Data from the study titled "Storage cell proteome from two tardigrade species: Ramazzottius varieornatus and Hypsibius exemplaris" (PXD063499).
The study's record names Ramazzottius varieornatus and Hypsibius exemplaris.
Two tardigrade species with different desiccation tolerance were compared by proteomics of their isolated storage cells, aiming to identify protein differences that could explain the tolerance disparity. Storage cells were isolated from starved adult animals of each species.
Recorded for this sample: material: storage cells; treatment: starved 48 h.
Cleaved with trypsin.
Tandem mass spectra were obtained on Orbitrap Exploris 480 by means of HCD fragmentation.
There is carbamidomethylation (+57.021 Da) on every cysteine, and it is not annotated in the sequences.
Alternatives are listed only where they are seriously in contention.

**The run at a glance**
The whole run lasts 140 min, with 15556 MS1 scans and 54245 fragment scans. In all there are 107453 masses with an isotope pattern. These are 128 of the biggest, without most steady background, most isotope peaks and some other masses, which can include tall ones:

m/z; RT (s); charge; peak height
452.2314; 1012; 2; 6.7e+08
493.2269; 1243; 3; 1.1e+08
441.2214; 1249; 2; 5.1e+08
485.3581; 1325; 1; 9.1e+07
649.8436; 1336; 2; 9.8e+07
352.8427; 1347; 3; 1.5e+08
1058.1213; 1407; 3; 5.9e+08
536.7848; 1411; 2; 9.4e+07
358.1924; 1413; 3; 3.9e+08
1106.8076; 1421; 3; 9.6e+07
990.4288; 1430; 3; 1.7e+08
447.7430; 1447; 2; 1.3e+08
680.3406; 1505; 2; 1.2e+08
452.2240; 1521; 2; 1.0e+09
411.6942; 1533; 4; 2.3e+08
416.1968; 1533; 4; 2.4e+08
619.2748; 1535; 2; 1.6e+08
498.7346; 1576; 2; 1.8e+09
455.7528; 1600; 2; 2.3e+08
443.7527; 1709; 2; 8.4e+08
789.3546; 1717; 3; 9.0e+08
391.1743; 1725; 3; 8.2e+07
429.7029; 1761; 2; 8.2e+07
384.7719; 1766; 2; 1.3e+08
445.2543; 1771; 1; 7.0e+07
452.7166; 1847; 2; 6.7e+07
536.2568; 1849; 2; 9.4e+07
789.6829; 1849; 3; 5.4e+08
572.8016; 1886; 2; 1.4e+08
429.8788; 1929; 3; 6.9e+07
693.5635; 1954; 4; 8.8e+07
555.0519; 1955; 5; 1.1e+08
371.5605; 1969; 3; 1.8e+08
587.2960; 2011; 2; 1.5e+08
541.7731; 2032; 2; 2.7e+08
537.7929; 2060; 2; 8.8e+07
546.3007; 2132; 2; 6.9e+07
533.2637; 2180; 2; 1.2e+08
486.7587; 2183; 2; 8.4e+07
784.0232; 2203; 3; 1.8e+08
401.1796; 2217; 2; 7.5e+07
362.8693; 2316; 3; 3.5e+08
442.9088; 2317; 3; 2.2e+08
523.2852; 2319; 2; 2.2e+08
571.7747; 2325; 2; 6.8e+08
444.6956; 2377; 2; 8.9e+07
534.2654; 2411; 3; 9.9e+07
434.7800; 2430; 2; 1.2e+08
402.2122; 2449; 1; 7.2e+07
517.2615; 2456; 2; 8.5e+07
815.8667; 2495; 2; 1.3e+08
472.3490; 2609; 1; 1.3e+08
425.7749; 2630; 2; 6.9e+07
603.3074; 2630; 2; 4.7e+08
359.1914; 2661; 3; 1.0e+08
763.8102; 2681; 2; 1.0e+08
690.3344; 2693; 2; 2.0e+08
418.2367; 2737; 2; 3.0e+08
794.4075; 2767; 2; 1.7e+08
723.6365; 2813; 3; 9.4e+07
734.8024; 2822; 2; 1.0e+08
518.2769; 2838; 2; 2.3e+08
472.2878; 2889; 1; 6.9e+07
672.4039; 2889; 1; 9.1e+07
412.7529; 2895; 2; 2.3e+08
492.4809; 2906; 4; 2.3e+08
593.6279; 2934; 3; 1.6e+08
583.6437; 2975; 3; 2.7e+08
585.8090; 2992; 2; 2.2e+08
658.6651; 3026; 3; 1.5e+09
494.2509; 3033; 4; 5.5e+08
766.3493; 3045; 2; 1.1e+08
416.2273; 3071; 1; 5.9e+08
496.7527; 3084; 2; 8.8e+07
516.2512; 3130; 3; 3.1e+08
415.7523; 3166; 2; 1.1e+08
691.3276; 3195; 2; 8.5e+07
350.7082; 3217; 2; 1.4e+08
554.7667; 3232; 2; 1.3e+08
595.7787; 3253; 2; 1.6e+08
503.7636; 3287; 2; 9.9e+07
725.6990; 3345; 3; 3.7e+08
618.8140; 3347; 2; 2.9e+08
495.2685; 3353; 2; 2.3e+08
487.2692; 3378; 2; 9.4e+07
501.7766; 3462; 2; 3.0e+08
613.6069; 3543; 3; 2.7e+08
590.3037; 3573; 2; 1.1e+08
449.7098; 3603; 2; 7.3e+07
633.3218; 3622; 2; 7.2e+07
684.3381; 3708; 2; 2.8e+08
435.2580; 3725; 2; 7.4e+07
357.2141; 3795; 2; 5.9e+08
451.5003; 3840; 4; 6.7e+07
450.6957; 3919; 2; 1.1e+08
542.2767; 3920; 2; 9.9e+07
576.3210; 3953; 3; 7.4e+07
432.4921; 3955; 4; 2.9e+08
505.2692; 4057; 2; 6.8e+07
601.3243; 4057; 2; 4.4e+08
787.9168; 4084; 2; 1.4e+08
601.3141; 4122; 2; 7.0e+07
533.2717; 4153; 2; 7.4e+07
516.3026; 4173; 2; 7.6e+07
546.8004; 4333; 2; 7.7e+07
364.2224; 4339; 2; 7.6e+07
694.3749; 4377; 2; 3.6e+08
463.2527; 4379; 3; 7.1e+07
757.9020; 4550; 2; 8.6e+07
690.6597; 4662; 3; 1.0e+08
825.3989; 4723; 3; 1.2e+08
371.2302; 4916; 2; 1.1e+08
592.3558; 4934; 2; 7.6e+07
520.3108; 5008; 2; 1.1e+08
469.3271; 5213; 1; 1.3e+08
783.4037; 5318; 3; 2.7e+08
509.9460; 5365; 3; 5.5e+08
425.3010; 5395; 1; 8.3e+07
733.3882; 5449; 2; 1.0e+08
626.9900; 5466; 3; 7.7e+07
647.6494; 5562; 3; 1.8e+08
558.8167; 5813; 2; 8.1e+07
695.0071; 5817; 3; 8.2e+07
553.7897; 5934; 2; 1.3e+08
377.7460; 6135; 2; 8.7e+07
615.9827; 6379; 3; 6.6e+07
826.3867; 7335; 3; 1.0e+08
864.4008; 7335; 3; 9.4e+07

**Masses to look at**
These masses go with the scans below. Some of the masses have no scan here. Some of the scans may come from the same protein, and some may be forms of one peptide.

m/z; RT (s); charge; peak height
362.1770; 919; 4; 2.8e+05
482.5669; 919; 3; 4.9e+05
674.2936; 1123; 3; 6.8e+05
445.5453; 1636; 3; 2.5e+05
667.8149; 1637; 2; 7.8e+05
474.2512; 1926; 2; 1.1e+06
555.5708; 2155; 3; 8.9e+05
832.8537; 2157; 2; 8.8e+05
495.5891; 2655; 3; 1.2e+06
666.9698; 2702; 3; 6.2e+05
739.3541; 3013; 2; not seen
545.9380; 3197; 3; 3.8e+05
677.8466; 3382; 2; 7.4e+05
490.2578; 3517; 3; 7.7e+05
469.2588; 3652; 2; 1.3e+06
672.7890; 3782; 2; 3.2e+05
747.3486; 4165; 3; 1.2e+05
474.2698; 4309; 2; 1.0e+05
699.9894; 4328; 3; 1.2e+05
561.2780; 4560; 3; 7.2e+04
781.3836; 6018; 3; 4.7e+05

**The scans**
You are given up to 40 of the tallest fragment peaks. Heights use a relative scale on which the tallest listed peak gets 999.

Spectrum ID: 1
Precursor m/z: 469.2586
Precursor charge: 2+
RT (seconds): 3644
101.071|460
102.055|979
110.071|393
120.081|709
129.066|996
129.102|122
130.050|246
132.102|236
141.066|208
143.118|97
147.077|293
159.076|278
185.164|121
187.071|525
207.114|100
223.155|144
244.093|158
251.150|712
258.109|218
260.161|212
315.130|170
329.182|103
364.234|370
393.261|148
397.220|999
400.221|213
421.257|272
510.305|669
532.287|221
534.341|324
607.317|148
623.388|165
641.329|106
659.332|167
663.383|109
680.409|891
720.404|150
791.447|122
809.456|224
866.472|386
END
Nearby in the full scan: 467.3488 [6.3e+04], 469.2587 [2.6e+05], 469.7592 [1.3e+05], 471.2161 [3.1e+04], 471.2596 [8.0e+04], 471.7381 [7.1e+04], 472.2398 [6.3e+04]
Fragment matches:
y3+ 397.22
b2+ 129.07
E immonium 102.06
y6+ 680.41
IH internal 251.15
y4+ 510.31
GE internal 187.07
a2+ 101.07
H immonium 110.07
y8+ 866.47
IIH internal 364.23
y1+ 147.08
GE-CO internal 159.08
GIIH internal 421.26
y1-NH3+ 130.05
y7+ 809.46
b3+ 258.11
y2+ 260.16
b4+ 315.13
y5+ 623.39
GEG internal 244.09
IH-CO internal 223.16
b8+ 791.45
y6-NH3+ 663.38
Possible identities:
  AGEGIIHLQ: confident
Source protein: Calponin (RvY_11050-1, A0A1D1VJ87)

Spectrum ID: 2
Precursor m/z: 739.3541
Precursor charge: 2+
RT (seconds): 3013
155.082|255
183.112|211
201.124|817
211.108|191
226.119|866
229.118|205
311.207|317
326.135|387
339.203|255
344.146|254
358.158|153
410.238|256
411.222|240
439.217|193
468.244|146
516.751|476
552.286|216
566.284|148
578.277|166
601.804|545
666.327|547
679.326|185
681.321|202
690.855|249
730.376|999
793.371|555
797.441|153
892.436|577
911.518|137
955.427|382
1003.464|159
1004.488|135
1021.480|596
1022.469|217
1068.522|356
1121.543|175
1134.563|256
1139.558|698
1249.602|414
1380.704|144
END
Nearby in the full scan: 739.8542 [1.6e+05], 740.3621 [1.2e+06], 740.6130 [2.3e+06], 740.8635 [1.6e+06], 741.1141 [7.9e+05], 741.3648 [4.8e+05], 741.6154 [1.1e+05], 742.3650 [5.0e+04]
Fragment matches:
a2+ 201.12
y9+ 1021.48
y8+ 892.44
y7+ 793.37
b3-H2O+ 326.14
y10+ 1134.56
b3+ 344.15
b2+ 229.12
b4-H2O+ 439.22
b2-H2O+ 211.11
y6+ 679.33
y5+ 578.28
y9-H2O+ 1003.46
DIE internal 358.16
Possible identities:
  EVDIEVNTENSTK: confident
Source protein: Activator of Hsp90 ATPase AHSA1-like N-terminal domain-containing protein (RvY_15012-1, A0A1D1VTB2)

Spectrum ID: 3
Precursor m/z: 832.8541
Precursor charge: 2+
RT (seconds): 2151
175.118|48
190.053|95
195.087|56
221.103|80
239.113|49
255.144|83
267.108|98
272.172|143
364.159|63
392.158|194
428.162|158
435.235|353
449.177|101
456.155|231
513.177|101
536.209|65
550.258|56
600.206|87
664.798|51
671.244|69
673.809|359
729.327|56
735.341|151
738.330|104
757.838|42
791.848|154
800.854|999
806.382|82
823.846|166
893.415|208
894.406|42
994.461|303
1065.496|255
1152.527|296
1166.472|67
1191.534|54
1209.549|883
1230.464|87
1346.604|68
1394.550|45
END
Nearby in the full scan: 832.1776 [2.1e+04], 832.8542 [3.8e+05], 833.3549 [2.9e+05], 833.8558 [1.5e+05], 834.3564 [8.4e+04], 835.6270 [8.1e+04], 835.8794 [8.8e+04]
Fragment matches:
precursor-CH4SO++ 800.85
y12+ 1209.55
y13++ 673.81
y3+ 435.24
y9+ 994.46
y11+ 1152.53
y10+ 1065.50
b3+ 456.16
y8+ 893.42
b3-CH4SO+ 392.16
precursor-H2O++ 823.85
a3+ 428.16
y6+ 735.34
y2+ 272.17
y14++ 738.33
b4+ 513.18
b4-CH4SO+ 449.18
EH internal 267.11
b1+ 190.05
b12+ 1230.46
b5+ 600.21
y2-NH3+ 255.14
y7+ 806.38
b6+ 671.24
y13+ 1346.60
b12-CH4SO+ 1166.47
b5-CH4SO+ 536.21
HG internal 195.09
y14-H2O++ 729.33
y4+ 550.26
y12-H2O+ 1191.53
y13-H2O++ 664.80
EH-CO internal 239.11
y1+ 175.12
Possible identities:
  (ac)-M(ox)EHGSATSAGQDYPR: confident
Source protein: Uncharacterized protein (RvY_08221-1, A0A1D1VD98)

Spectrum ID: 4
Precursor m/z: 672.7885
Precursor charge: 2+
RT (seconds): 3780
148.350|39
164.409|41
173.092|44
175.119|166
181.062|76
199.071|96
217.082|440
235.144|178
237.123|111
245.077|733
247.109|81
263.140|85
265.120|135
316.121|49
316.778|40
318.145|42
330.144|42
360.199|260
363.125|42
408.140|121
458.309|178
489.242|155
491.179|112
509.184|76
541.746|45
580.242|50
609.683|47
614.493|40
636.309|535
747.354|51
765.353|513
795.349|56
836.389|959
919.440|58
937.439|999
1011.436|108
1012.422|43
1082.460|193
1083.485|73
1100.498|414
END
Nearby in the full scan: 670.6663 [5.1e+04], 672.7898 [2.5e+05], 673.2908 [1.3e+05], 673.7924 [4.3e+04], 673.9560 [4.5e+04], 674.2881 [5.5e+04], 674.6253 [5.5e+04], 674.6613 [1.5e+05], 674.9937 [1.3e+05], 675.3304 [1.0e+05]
Fragment matches:
y8+ 937.44
y7+ 836.39
b2+ 245.08
y5+ 636.31
y6+ 765.35
a2+ 217.08
y9+ 1100.50
y3+ 360.20
y1+ 175.12
y4+ 489.24
YT internal 265.12
b3+ 408.14
b4-H2O+ 491.18
YT-CO internal 237.12
YT-H2O internal 247.11
b4+ 509.18
y9-H2O++ 541.75
TA internal 173.09
Possible identities:
  DEYTAEFEGQR: confident
Source protein: Chitin-binding type-2 domain-containing protein (RvY_12649-1, A0A1D1VMH4)

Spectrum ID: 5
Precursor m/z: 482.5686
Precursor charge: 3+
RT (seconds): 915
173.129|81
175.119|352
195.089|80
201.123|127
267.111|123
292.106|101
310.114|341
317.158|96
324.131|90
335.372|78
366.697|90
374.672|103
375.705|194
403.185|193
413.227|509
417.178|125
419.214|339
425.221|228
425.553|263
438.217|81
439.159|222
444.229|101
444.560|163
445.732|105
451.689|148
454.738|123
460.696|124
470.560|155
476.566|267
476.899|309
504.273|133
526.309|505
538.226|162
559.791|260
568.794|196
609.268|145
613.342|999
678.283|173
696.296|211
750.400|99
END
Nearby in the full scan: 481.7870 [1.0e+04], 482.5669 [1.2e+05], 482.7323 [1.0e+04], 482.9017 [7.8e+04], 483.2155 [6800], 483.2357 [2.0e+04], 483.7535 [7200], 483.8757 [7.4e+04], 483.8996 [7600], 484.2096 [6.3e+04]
Fragment matches:
y5+ 613.34
y3+ 413.23
y4+ 526.31
y1+ 175.12
b3+ 310.11
precursor-H2O+++ M+1 476.90
precursor-H2O+++ 476.57
y11+++ M+1 425.55
y10-H2O++ 559.79
y11+++ 425.22
b4+ 439.16
b7+ 696.30
y10++ 568.79
y6++ 375.71
b7-H2O+ 678.28
b5+ 538.23
b9-H2O++ 451.69
b6+ 609.27
y9++ 504.27
SI internal 201.12
b8++ 417.18
b9++ 460.70
HE internal 267.11
y8++ 454.74
y8-H2O++ 445.73
b3-H2O+ 292.11
y6+ 750.40
y6-H2O++ 366.70
GHE internal 324.13
SI-CO internal 173.13
GH internal 195.09
Possible identities:
  DGHEVASHSITHR: confident
Source protein: Chitin-binding type-2 domain-containing protein (RvY_12649-1, A0A1D1VMH4)

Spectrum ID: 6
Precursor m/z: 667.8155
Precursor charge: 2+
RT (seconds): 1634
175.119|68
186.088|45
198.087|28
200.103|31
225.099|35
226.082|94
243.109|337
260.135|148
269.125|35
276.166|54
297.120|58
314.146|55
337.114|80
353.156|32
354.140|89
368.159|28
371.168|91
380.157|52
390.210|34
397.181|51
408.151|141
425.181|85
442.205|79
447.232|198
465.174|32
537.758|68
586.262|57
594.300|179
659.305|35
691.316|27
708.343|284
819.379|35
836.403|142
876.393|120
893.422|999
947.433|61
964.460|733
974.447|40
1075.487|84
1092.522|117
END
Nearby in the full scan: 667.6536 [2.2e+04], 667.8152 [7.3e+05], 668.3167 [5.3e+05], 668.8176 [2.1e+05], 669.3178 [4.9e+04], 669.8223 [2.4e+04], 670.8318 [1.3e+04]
Fragment matches:
y8+ 893.42
y9+ 964.46
b3+ 243.11
y6+ 708.34
y4+ 447.23
y5+ 594.30
y7+ 836.40
y8-NH3+ 876.39
y10+ 1092.52
b3-NH3+ 226.08
b4+ 371.17
b4-NH3+ 354.14
b5-NH3+ 425.18
y10-NH3+ 1075.49
b5+ 442.21
y1+ 175.12
y10-H2O++ 537.76
y9-NH3+ 947.43
ANQ internal 314.15
y2+ 276.17
AN internal 186.09
b3-H2O+ 225.10
precursor-NH3++ 659.31
y7-NH3+ 819.38
y3+ 390.21
b4-H2O+ 353.16
QA internal 200.10
y6-NH3+ 691.32
Possible identities:
  GANQAGQNFGNTR: confident
Source protein: Calponin (RvY_11050-1, A0A1D1VJ87)

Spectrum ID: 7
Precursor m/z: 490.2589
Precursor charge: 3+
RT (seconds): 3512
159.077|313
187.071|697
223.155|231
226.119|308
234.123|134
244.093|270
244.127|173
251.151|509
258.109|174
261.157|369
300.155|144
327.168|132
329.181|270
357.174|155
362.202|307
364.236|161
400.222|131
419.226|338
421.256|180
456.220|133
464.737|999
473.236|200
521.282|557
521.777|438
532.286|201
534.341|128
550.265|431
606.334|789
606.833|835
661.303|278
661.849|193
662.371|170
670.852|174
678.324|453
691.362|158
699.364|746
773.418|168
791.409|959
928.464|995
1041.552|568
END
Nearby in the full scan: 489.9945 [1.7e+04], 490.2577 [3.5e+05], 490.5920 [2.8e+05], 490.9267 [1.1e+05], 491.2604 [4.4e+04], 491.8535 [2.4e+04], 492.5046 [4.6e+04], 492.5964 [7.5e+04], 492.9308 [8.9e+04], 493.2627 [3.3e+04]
Compared with scan 1, this peptide measures about 531.25 Da heavier. The peaks in common include that scan's b3+. Shifted by that mass: scan 1's y1+ to 678.32 (y6+ here), y2+ to 791.41 (y7+ here), y3+ to 928.46 (y8+ here), y4+ to 1041.55 (y9+ here).
Fragment matches:
y8++ 464.74
y8+ 928.46
y7+ 791.41
y11++ M+1 606.83
y11++ 606.33
y13++ 699.36
GE internal 187.07
y9+ 1041.55
y9++ 521.28
IH internal 251.15
y6+ 678.32
y5+ 550.27
y2+ 261.16
y4+ 419.23
GT internal 159.08
y3+ 362.20
y6-NH3+ 661.30
GEG internal 244.09
IH-CO internal 223.16
y12-H2O++ 661.85
GIIH internal 421.26
b3+ 258.11
y12++ 670.85
y2-NH3+ 244.13
IIH internal 364.24
GEGI internal 357.17
EGI internal 300.16
y8-NH3++ 456.22
Possible identities:
  AGEGIIHLQMGTNK: confident
Source protein: Calponin (RvY_11050-1, A0A1D1VJ87)

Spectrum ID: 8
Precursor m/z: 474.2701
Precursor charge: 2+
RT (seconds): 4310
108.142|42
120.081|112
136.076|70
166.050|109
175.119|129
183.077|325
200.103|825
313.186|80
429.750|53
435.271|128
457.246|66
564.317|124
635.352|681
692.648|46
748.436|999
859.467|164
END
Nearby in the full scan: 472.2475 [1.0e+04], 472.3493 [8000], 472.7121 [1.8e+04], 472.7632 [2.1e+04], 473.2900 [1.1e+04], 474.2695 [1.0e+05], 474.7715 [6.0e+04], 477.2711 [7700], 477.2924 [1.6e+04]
Fragment matches:
y6+ 748.44
b2+ 200.10
y5+ 635.35
b2-NH3+ 183.08
y7-NH3+ 859.47
y1+ 175.12
y3+ 435.27
y4+ 564.32
F immonium 120.08
b3+ 313.19
y7-H2O++ 429.75
Possible identities:
  AQIAEFLR: confident
Source protein: Proteasome subunit beta (RvY_12913-1, A0A1D1VL38)

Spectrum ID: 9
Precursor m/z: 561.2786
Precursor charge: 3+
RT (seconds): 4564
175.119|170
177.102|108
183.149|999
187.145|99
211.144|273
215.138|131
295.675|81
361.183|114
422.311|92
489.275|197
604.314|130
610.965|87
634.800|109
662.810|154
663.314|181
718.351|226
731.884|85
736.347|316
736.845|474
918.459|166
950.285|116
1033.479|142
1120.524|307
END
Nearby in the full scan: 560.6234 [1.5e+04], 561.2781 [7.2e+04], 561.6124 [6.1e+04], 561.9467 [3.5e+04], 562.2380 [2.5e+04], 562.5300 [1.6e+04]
Fragment matches:
a2+ 183.15
y13++ M+1 736.85
y13++ 736.35
y10+ 1120.52
b2+ 211.14
y6+ 718.35
y4+ 489.28
y12++ M+1 663.31
y1+ 175.12
y8+ 918.46
y12++ 662.81
y9+ 1033.48
y5+ 604.31
y3+ 361.18
Possible identities:
  PIFGFSDSLNDKGER: confident
Source protein: GTP cyclohydrolase 1 (RvY_04920-1, A0A1D1UTW2)

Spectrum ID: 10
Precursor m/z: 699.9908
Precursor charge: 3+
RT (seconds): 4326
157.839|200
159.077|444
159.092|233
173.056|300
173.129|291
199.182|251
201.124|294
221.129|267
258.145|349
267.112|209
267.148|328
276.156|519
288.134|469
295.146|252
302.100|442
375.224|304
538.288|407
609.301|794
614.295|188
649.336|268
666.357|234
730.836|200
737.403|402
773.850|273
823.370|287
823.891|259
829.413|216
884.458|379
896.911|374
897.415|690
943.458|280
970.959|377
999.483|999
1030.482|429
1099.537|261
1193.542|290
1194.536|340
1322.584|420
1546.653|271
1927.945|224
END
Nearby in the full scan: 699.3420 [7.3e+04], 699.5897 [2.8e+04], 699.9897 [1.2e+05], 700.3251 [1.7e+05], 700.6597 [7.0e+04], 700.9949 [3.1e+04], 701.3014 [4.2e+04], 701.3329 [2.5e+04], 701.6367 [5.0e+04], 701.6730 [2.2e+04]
Fragment matches:
y14++ M+1 897.42
y2+ 276.16
b3-H2O+ 288.13
b2+ 159.08
y8+ 1030.48
y10+ 1322.58
y4+ 538.29
y14++ 896.91
y2-H2O+ 258.15
y9+ M+1 1194.54
y3+ 375.22
y9+ 1193.54
y13++ 823.37
y7+ 943.46
y12++ 773.85
y12+ 1546.65
y5+ 666.36
y6+ 829.41
Possible identities:
  GTFFVSHEYSNYQYVEK: confident
Source protein: Chitin-binding type-2 domain-containing protein (RvY_12649-1, A0A1D1VMH4)

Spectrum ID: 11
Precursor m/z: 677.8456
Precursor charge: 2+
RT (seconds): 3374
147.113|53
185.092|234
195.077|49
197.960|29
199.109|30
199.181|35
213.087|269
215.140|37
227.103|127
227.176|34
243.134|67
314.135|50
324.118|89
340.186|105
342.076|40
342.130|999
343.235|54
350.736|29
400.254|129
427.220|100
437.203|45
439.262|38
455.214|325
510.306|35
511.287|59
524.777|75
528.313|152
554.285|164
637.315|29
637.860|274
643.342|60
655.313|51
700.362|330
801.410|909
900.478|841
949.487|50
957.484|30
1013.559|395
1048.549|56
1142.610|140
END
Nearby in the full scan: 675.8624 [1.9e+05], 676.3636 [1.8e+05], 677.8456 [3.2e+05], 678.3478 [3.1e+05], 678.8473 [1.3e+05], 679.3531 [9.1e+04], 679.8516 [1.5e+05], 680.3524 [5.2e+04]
Fragment matches:
b3+ 342.13
y8+ 801.41
y9+ 900.48
y10+ 1013.56
y7+ 700.36
b4+ 455.21
b2+ 213.09
a2+ 185.09
b5+ 554.29
y5+ 528.31
y11+ 1142.61
y4+ 400.25
PE internal 227.10
PEL internal 340.19
a4+ 427.22
b3-H2O+ 324.12
EL internal 243.13
y6+ 643.34
y5-NH3+ 511.29
y3+ 343.24
y1+ 147.11
a3+ 314.14
b2-H2O+ 195.08
b4-H2O+ 437.20
EL-CO internal 215.14
PE-CO internal 199.11
b6-H2O+ 637.32
Possible identities:
  DPELVTGDQGPVK: confident
Source protein: Uncharacterized protein (RvY_08221-1, A0A1D1VD98)

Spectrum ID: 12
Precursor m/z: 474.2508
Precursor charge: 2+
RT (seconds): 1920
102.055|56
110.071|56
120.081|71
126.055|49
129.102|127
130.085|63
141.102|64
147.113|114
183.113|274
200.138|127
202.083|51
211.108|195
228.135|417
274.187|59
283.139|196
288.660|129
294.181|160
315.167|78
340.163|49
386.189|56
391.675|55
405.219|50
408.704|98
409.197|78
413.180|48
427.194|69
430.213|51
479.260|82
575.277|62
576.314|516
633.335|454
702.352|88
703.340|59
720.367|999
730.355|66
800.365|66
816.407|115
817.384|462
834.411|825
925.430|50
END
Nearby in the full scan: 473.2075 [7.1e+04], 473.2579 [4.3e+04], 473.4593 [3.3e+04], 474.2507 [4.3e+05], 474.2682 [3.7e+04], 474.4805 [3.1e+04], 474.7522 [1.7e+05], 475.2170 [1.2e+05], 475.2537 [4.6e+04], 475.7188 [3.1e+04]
Fragment matches:
y7+ 720.37
y8+ 834.41
y5+ 576.31
y8-NH3+ 817.38
y6+ 633.34
b2+ 228.14
PGQ internal 283.14
b2-NH3+ 211.11
y2+ 294.18
y5++ 288.66
a2+ 200.14
y1-H2O+ 129.10
y8-H2O+ 816.41
y1+ 147.11
y8-H2O++ 408.70
y7-H2O+ 702.35
y4+ 479.26
y8-NH3++ 409.20
b3+ 315.17
F immonium 120.08
y1-NH3+ 130.09
y7-NH3+ 703.34
NS internal 202.08
GPGQ internal 340.16
Possible identities:
  INSGPGQFK: confident
Source protein: Calponin (RvY_11050-1, A0A1D1VJ87)

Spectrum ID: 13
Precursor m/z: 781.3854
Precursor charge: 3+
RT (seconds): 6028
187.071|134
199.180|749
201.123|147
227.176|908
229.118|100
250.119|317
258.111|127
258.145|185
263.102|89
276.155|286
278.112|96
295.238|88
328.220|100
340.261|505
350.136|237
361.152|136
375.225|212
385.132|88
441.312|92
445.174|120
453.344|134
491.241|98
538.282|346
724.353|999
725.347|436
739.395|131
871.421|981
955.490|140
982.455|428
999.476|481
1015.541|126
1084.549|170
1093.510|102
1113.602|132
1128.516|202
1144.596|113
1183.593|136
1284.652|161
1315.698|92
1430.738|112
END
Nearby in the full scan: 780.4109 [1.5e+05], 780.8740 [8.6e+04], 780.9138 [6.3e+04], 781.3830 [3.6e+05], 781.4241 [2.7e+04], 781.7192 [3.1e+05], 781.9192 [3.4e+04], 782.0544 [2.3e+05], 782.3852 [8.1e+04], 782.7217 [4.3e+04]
Fragment matches:
y6+ 724.35
y7+ 871.42
b2+ 227.18
a2+ 199.18
b3+ 340.26
y8+ 999.48
y8-NH3+ 982.46
y4+ 538.28
y2+ 276.16
GEY internal 350.14
y3+ 375.23
y9+ 1128.52
y2-H2O+ 258.15
VE-CO internal 201.12
GE internal 187.07
b4+ 453.34
EQ internal 258.11
VE internal 229.12
y8-H2O++ 491.24
Possible identities:
  LLLLTNGESGDTEQFGEYVEK: confident
Source protein: Proteasome subunit beta (RvY_12913-1, A0A1D1VL38)

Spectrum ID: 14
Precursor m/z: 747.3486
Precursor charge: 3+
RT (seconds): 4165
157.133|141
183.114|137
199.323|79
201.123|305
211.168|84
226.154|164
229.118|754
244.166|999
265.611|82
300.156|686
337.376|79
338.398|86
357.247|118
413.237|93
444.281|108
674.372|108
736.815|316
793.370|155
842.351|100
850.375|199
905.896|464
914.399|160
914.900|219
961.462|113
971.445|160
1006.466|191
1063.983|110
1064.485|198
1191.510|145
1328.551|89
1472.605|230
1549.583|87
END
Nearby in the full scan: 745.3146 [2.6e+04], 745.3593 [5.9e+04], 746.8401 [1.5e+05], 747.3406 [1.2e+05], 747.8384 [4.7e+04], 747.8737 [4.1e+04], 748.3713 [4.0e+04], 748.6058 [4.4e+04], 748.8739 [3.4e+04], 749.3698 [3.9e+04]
Fragment matches:
y2+ 244.17
b2+ 229.12
b3+ 300.16
y17-NH3++ 905.90
y14++ 736.82
a2+ 201.12
y14+ 1472.61
y17++ M+1 914.90
y16++ 850.38
y20++ M+1 1064.49
y19++ 1006.47
y2-H2O+ 226.15
y17++ 914.40
y11+ 1191.51
y3+ 357.25
y9+ 961.46
y20++ 1063.98
y6+ 674.37
y4+ 444.28
b4+ 413.24
y12+ 1328.55
Possible identities:
  LDALQNIGSHDDDGDTESLPK: confident
Source protein: GTP cyclohydrolase 1 (RvY_04920-1, A0A1D1UTW2)

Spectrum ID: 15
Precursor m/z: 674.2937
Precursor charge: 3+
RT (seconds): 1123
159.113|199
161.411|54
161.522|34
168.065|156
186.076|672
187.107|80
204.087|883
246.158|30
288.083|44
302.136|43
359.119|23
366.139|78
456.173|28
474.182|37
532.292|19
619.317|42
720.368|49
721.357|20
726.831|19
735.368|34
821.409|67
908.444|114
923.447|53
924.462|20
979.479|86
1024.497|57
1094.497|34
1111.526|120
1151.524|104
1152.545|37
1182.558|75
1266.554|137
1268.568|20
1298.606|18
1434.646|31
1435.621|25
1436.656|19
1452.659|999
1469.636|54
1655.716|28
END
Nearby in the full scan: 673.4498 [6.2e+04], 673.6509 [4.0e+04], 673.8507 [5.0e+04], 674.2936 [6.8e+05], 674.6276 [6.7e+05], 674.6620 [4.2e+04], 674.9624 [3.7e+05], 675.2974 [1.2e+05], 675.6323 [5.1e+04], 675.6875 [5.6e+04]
Fragment matches:
Y0+ 1452.66
HexNAc oxonium 204.09
HexNAc-H2O oxonium 186.08
a2+ 159.11
HexNAc-2H2O oxonium 168.07
y13+ 1266.55
y9+ 908.44
y12+ 1151.52
y10+ 979.48
b2+ 187.11
HexHexNAc oxonium 366.14
y8+ 821.41
y7+ 720.37
DGD internal 288.08
b3+ 302.14
y6+ 619.32
b5+ 474.18
y11+ 1094.50
y2+ 246.16
Y1+ 1655.72
b5-H2O+ 456.17
DGDA internal 359.12
Y0++ 726.83
y5+ 532.29
Possible identities:
  SVDGDASTTSGQTAR with O-linked sugar of composition HexNAc2Hex1 (+568.212 Da) (unlocalised): probable
Source protein: Reelin domain-containing protein (RvY_09979, A0A1D1VB89)

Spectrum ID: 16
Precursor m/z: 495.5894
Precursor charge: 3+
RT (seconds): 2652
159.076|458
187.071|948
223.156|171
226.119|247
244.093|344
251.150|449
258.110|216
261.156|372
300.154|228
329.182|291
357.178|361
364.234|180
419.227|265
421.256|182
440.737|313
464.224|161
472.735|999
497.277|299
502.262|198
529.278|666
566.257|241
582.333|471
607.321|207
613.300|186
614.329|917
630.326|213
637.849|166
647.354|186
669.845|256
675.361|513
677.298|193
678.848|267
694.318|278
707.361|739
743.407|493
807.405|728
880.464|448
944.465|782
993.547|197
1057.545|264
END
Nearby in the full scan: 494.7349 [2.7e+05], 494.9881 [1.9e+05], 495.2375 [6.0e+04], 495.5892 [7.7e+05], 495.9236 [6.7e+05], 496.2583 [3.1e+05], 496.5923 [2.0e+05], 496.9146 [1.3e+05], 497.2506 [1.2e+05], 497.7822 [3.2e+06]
Relative to scan 7, this peptide measures about 15.99 Da heavier. Shared peaks include that scan's b3+, y2+ and y4+. Moved by the same mass, divided by the ion's charge: that scan's y5+ to 566.26, y6+ to 694.32, y7+ to 807.41, y8+ to 944.47, y8++ to 472.74.
Fragment matches:
y8++ 472.74
GE internal 187.07
y11++ 614.33
y8+ 944.47
y13++ 707.36
y7+ 807.41
y9++ 529.28
y13-CH4SO++ 675.36
y7-CH4SO+ 743.41
y11-CH4SO++ 582.33
GT internal 159.08
IH internal 251.15
y8-CH4SO+ 880.46
y2+ 261.16
GEGI internal 357.18
GEG internal 244.09
y8-CH4SO++ 440.74
y9-CH4SO++ 497.28
y6+ 694.32
y12++ 678.85
y4+ 419.23
y9+ 1057.55
y12-H2O++ 669.85
y5+ 566.26
EGI internal 300.15
b3+ 258.11
y6-CH4SO+ 630.33
y5-CH4SO+ 502.26
y9-CH4SO+ 993.55
y6-NH3+ 677.30
GIIH internal 421.26
IIH internal 364.23
IH-CO internal 223.16
y8-NH3++ 464.22
Possible identities:
  AGEGIIHLQM(ox)GTNK: confident
Source protein: Calponin (RvY_11050-1, A0A1D1VJ87)

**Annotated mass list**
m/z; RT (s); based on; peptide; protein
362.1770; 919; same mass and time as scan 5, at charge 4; DGHEVASHSITHR; Chitin-binding type-2 domain-containing protein (A0A1D1VMH4)
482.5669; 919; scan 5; DGHEVASHSITHR; Chitin-binding type-2 domain-containing protein (A0A1D1VMH4)
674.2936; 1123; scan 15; SVDGDASTTSGQTAR with O-linked sugar of composition HexNAc2Hex1 (+568.212 Da) (unlocalised); Reelin domain-containing protein (A0A1D1VB89)
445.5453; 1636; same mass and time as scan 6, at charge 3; GANQAGQNFGNTR; Calponin (A0A1D1VJ87)
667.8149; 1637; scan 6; GANQAGQNFGNTR; Calponin (A0A1D1VJ87)
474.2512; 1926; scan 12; INSGPGQFK; Calponin (A0A1D1VJ87)
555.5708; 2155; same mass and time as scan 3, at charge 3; (ac)-M(ox)EHGSATSAGQDYPR; Uncharacterized protein (A0A1D1VD98)
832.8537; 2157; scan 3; (ac)-M(ox)EHGSATSAGQDYPR; Uncharacterized protein (A0A1D1VD98)
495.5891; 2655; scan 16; AGEGIIHLQM(ox)GTNK; Calponin (A0A1D1VJ87)
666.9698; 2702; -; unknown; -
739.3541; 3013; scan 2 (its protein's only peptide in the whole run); EVDIEVNTENSTK; Activator of Hsp90 ATPase AHSA1-like N-terminal domain-containing protein (A0A1D1VTB2) (rests on one peptide)
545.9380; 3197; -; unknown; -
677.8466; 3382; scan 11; DPELVTGDQGPVK; Uncharacterized protein (A0A1D1VD98)
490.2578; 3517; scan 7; AGEGIIHLQMGTNK; Calponin (A0A1D1VJ87)
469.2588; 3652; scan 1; AGEGIIHLQ; Calponin (A0A1D1VJ87)
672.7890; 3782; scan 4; DEYTAEFEGQR; Chitin-binding type-2 domain-containing protein (A0A1D1VMH4)
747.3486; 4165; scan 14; LDALQNIGSHDDDGDTESLPK; GTP cyclohydrolase 1 (A0A1D1UTW2)
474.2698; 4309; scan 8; AQIAEFLR; Proteasome subunit beta (A0A1D1VL38)
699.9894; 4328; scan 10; GTFFVSHEYSNYQYVEK; Chitin-binding type-2 domain-containing protein (A0A1D1VMH4)
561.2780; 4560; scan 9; PIFGFSDSLNDKGER; GTP cyclohydrolase 1 (A0A1D1UTW2)
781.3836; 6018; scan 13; LLLLTNGESGDTEQFGEYVEK; Proteasome subunit beta (A0A1D1VL38)

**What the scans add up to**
- Scans 1, 6, 7, 12 and 16: 4 peptides of Calponin (RvY_11050-1, A0A1D1VJ87). These scans cover residues 72-80 and 157-183 of its 185 residues.
- Scans 3 and 11: 2 peptides of Uncharacterized protein (RvY_08221-1, A0A1D1VD98). These scans cover residues 1-15 and 23-35 of its 62 residues.
- Scans 4, 5 and 10: 3 peptides of Chitin-binding type-2 domain-containing protein (RvY_12649-1, A0A1D1VMH4). These scans cover residues 228-244, 248-260 and 272-282 of its 527 residues.
- Scans 8 and 13: 2 peptides of Proteasome subunit beta (RvY_12913-1, A0A1D1VL38). These scans cover residues 43-63 and 87-94 of its 201 residues.
- Scans 9 and 14: 2 peptides of GTP cyclohydrolase 1 (RvY_04920-1, A0A1D1UTW2). These scans cover residues 2-16 and 28-48 of its 237 residues.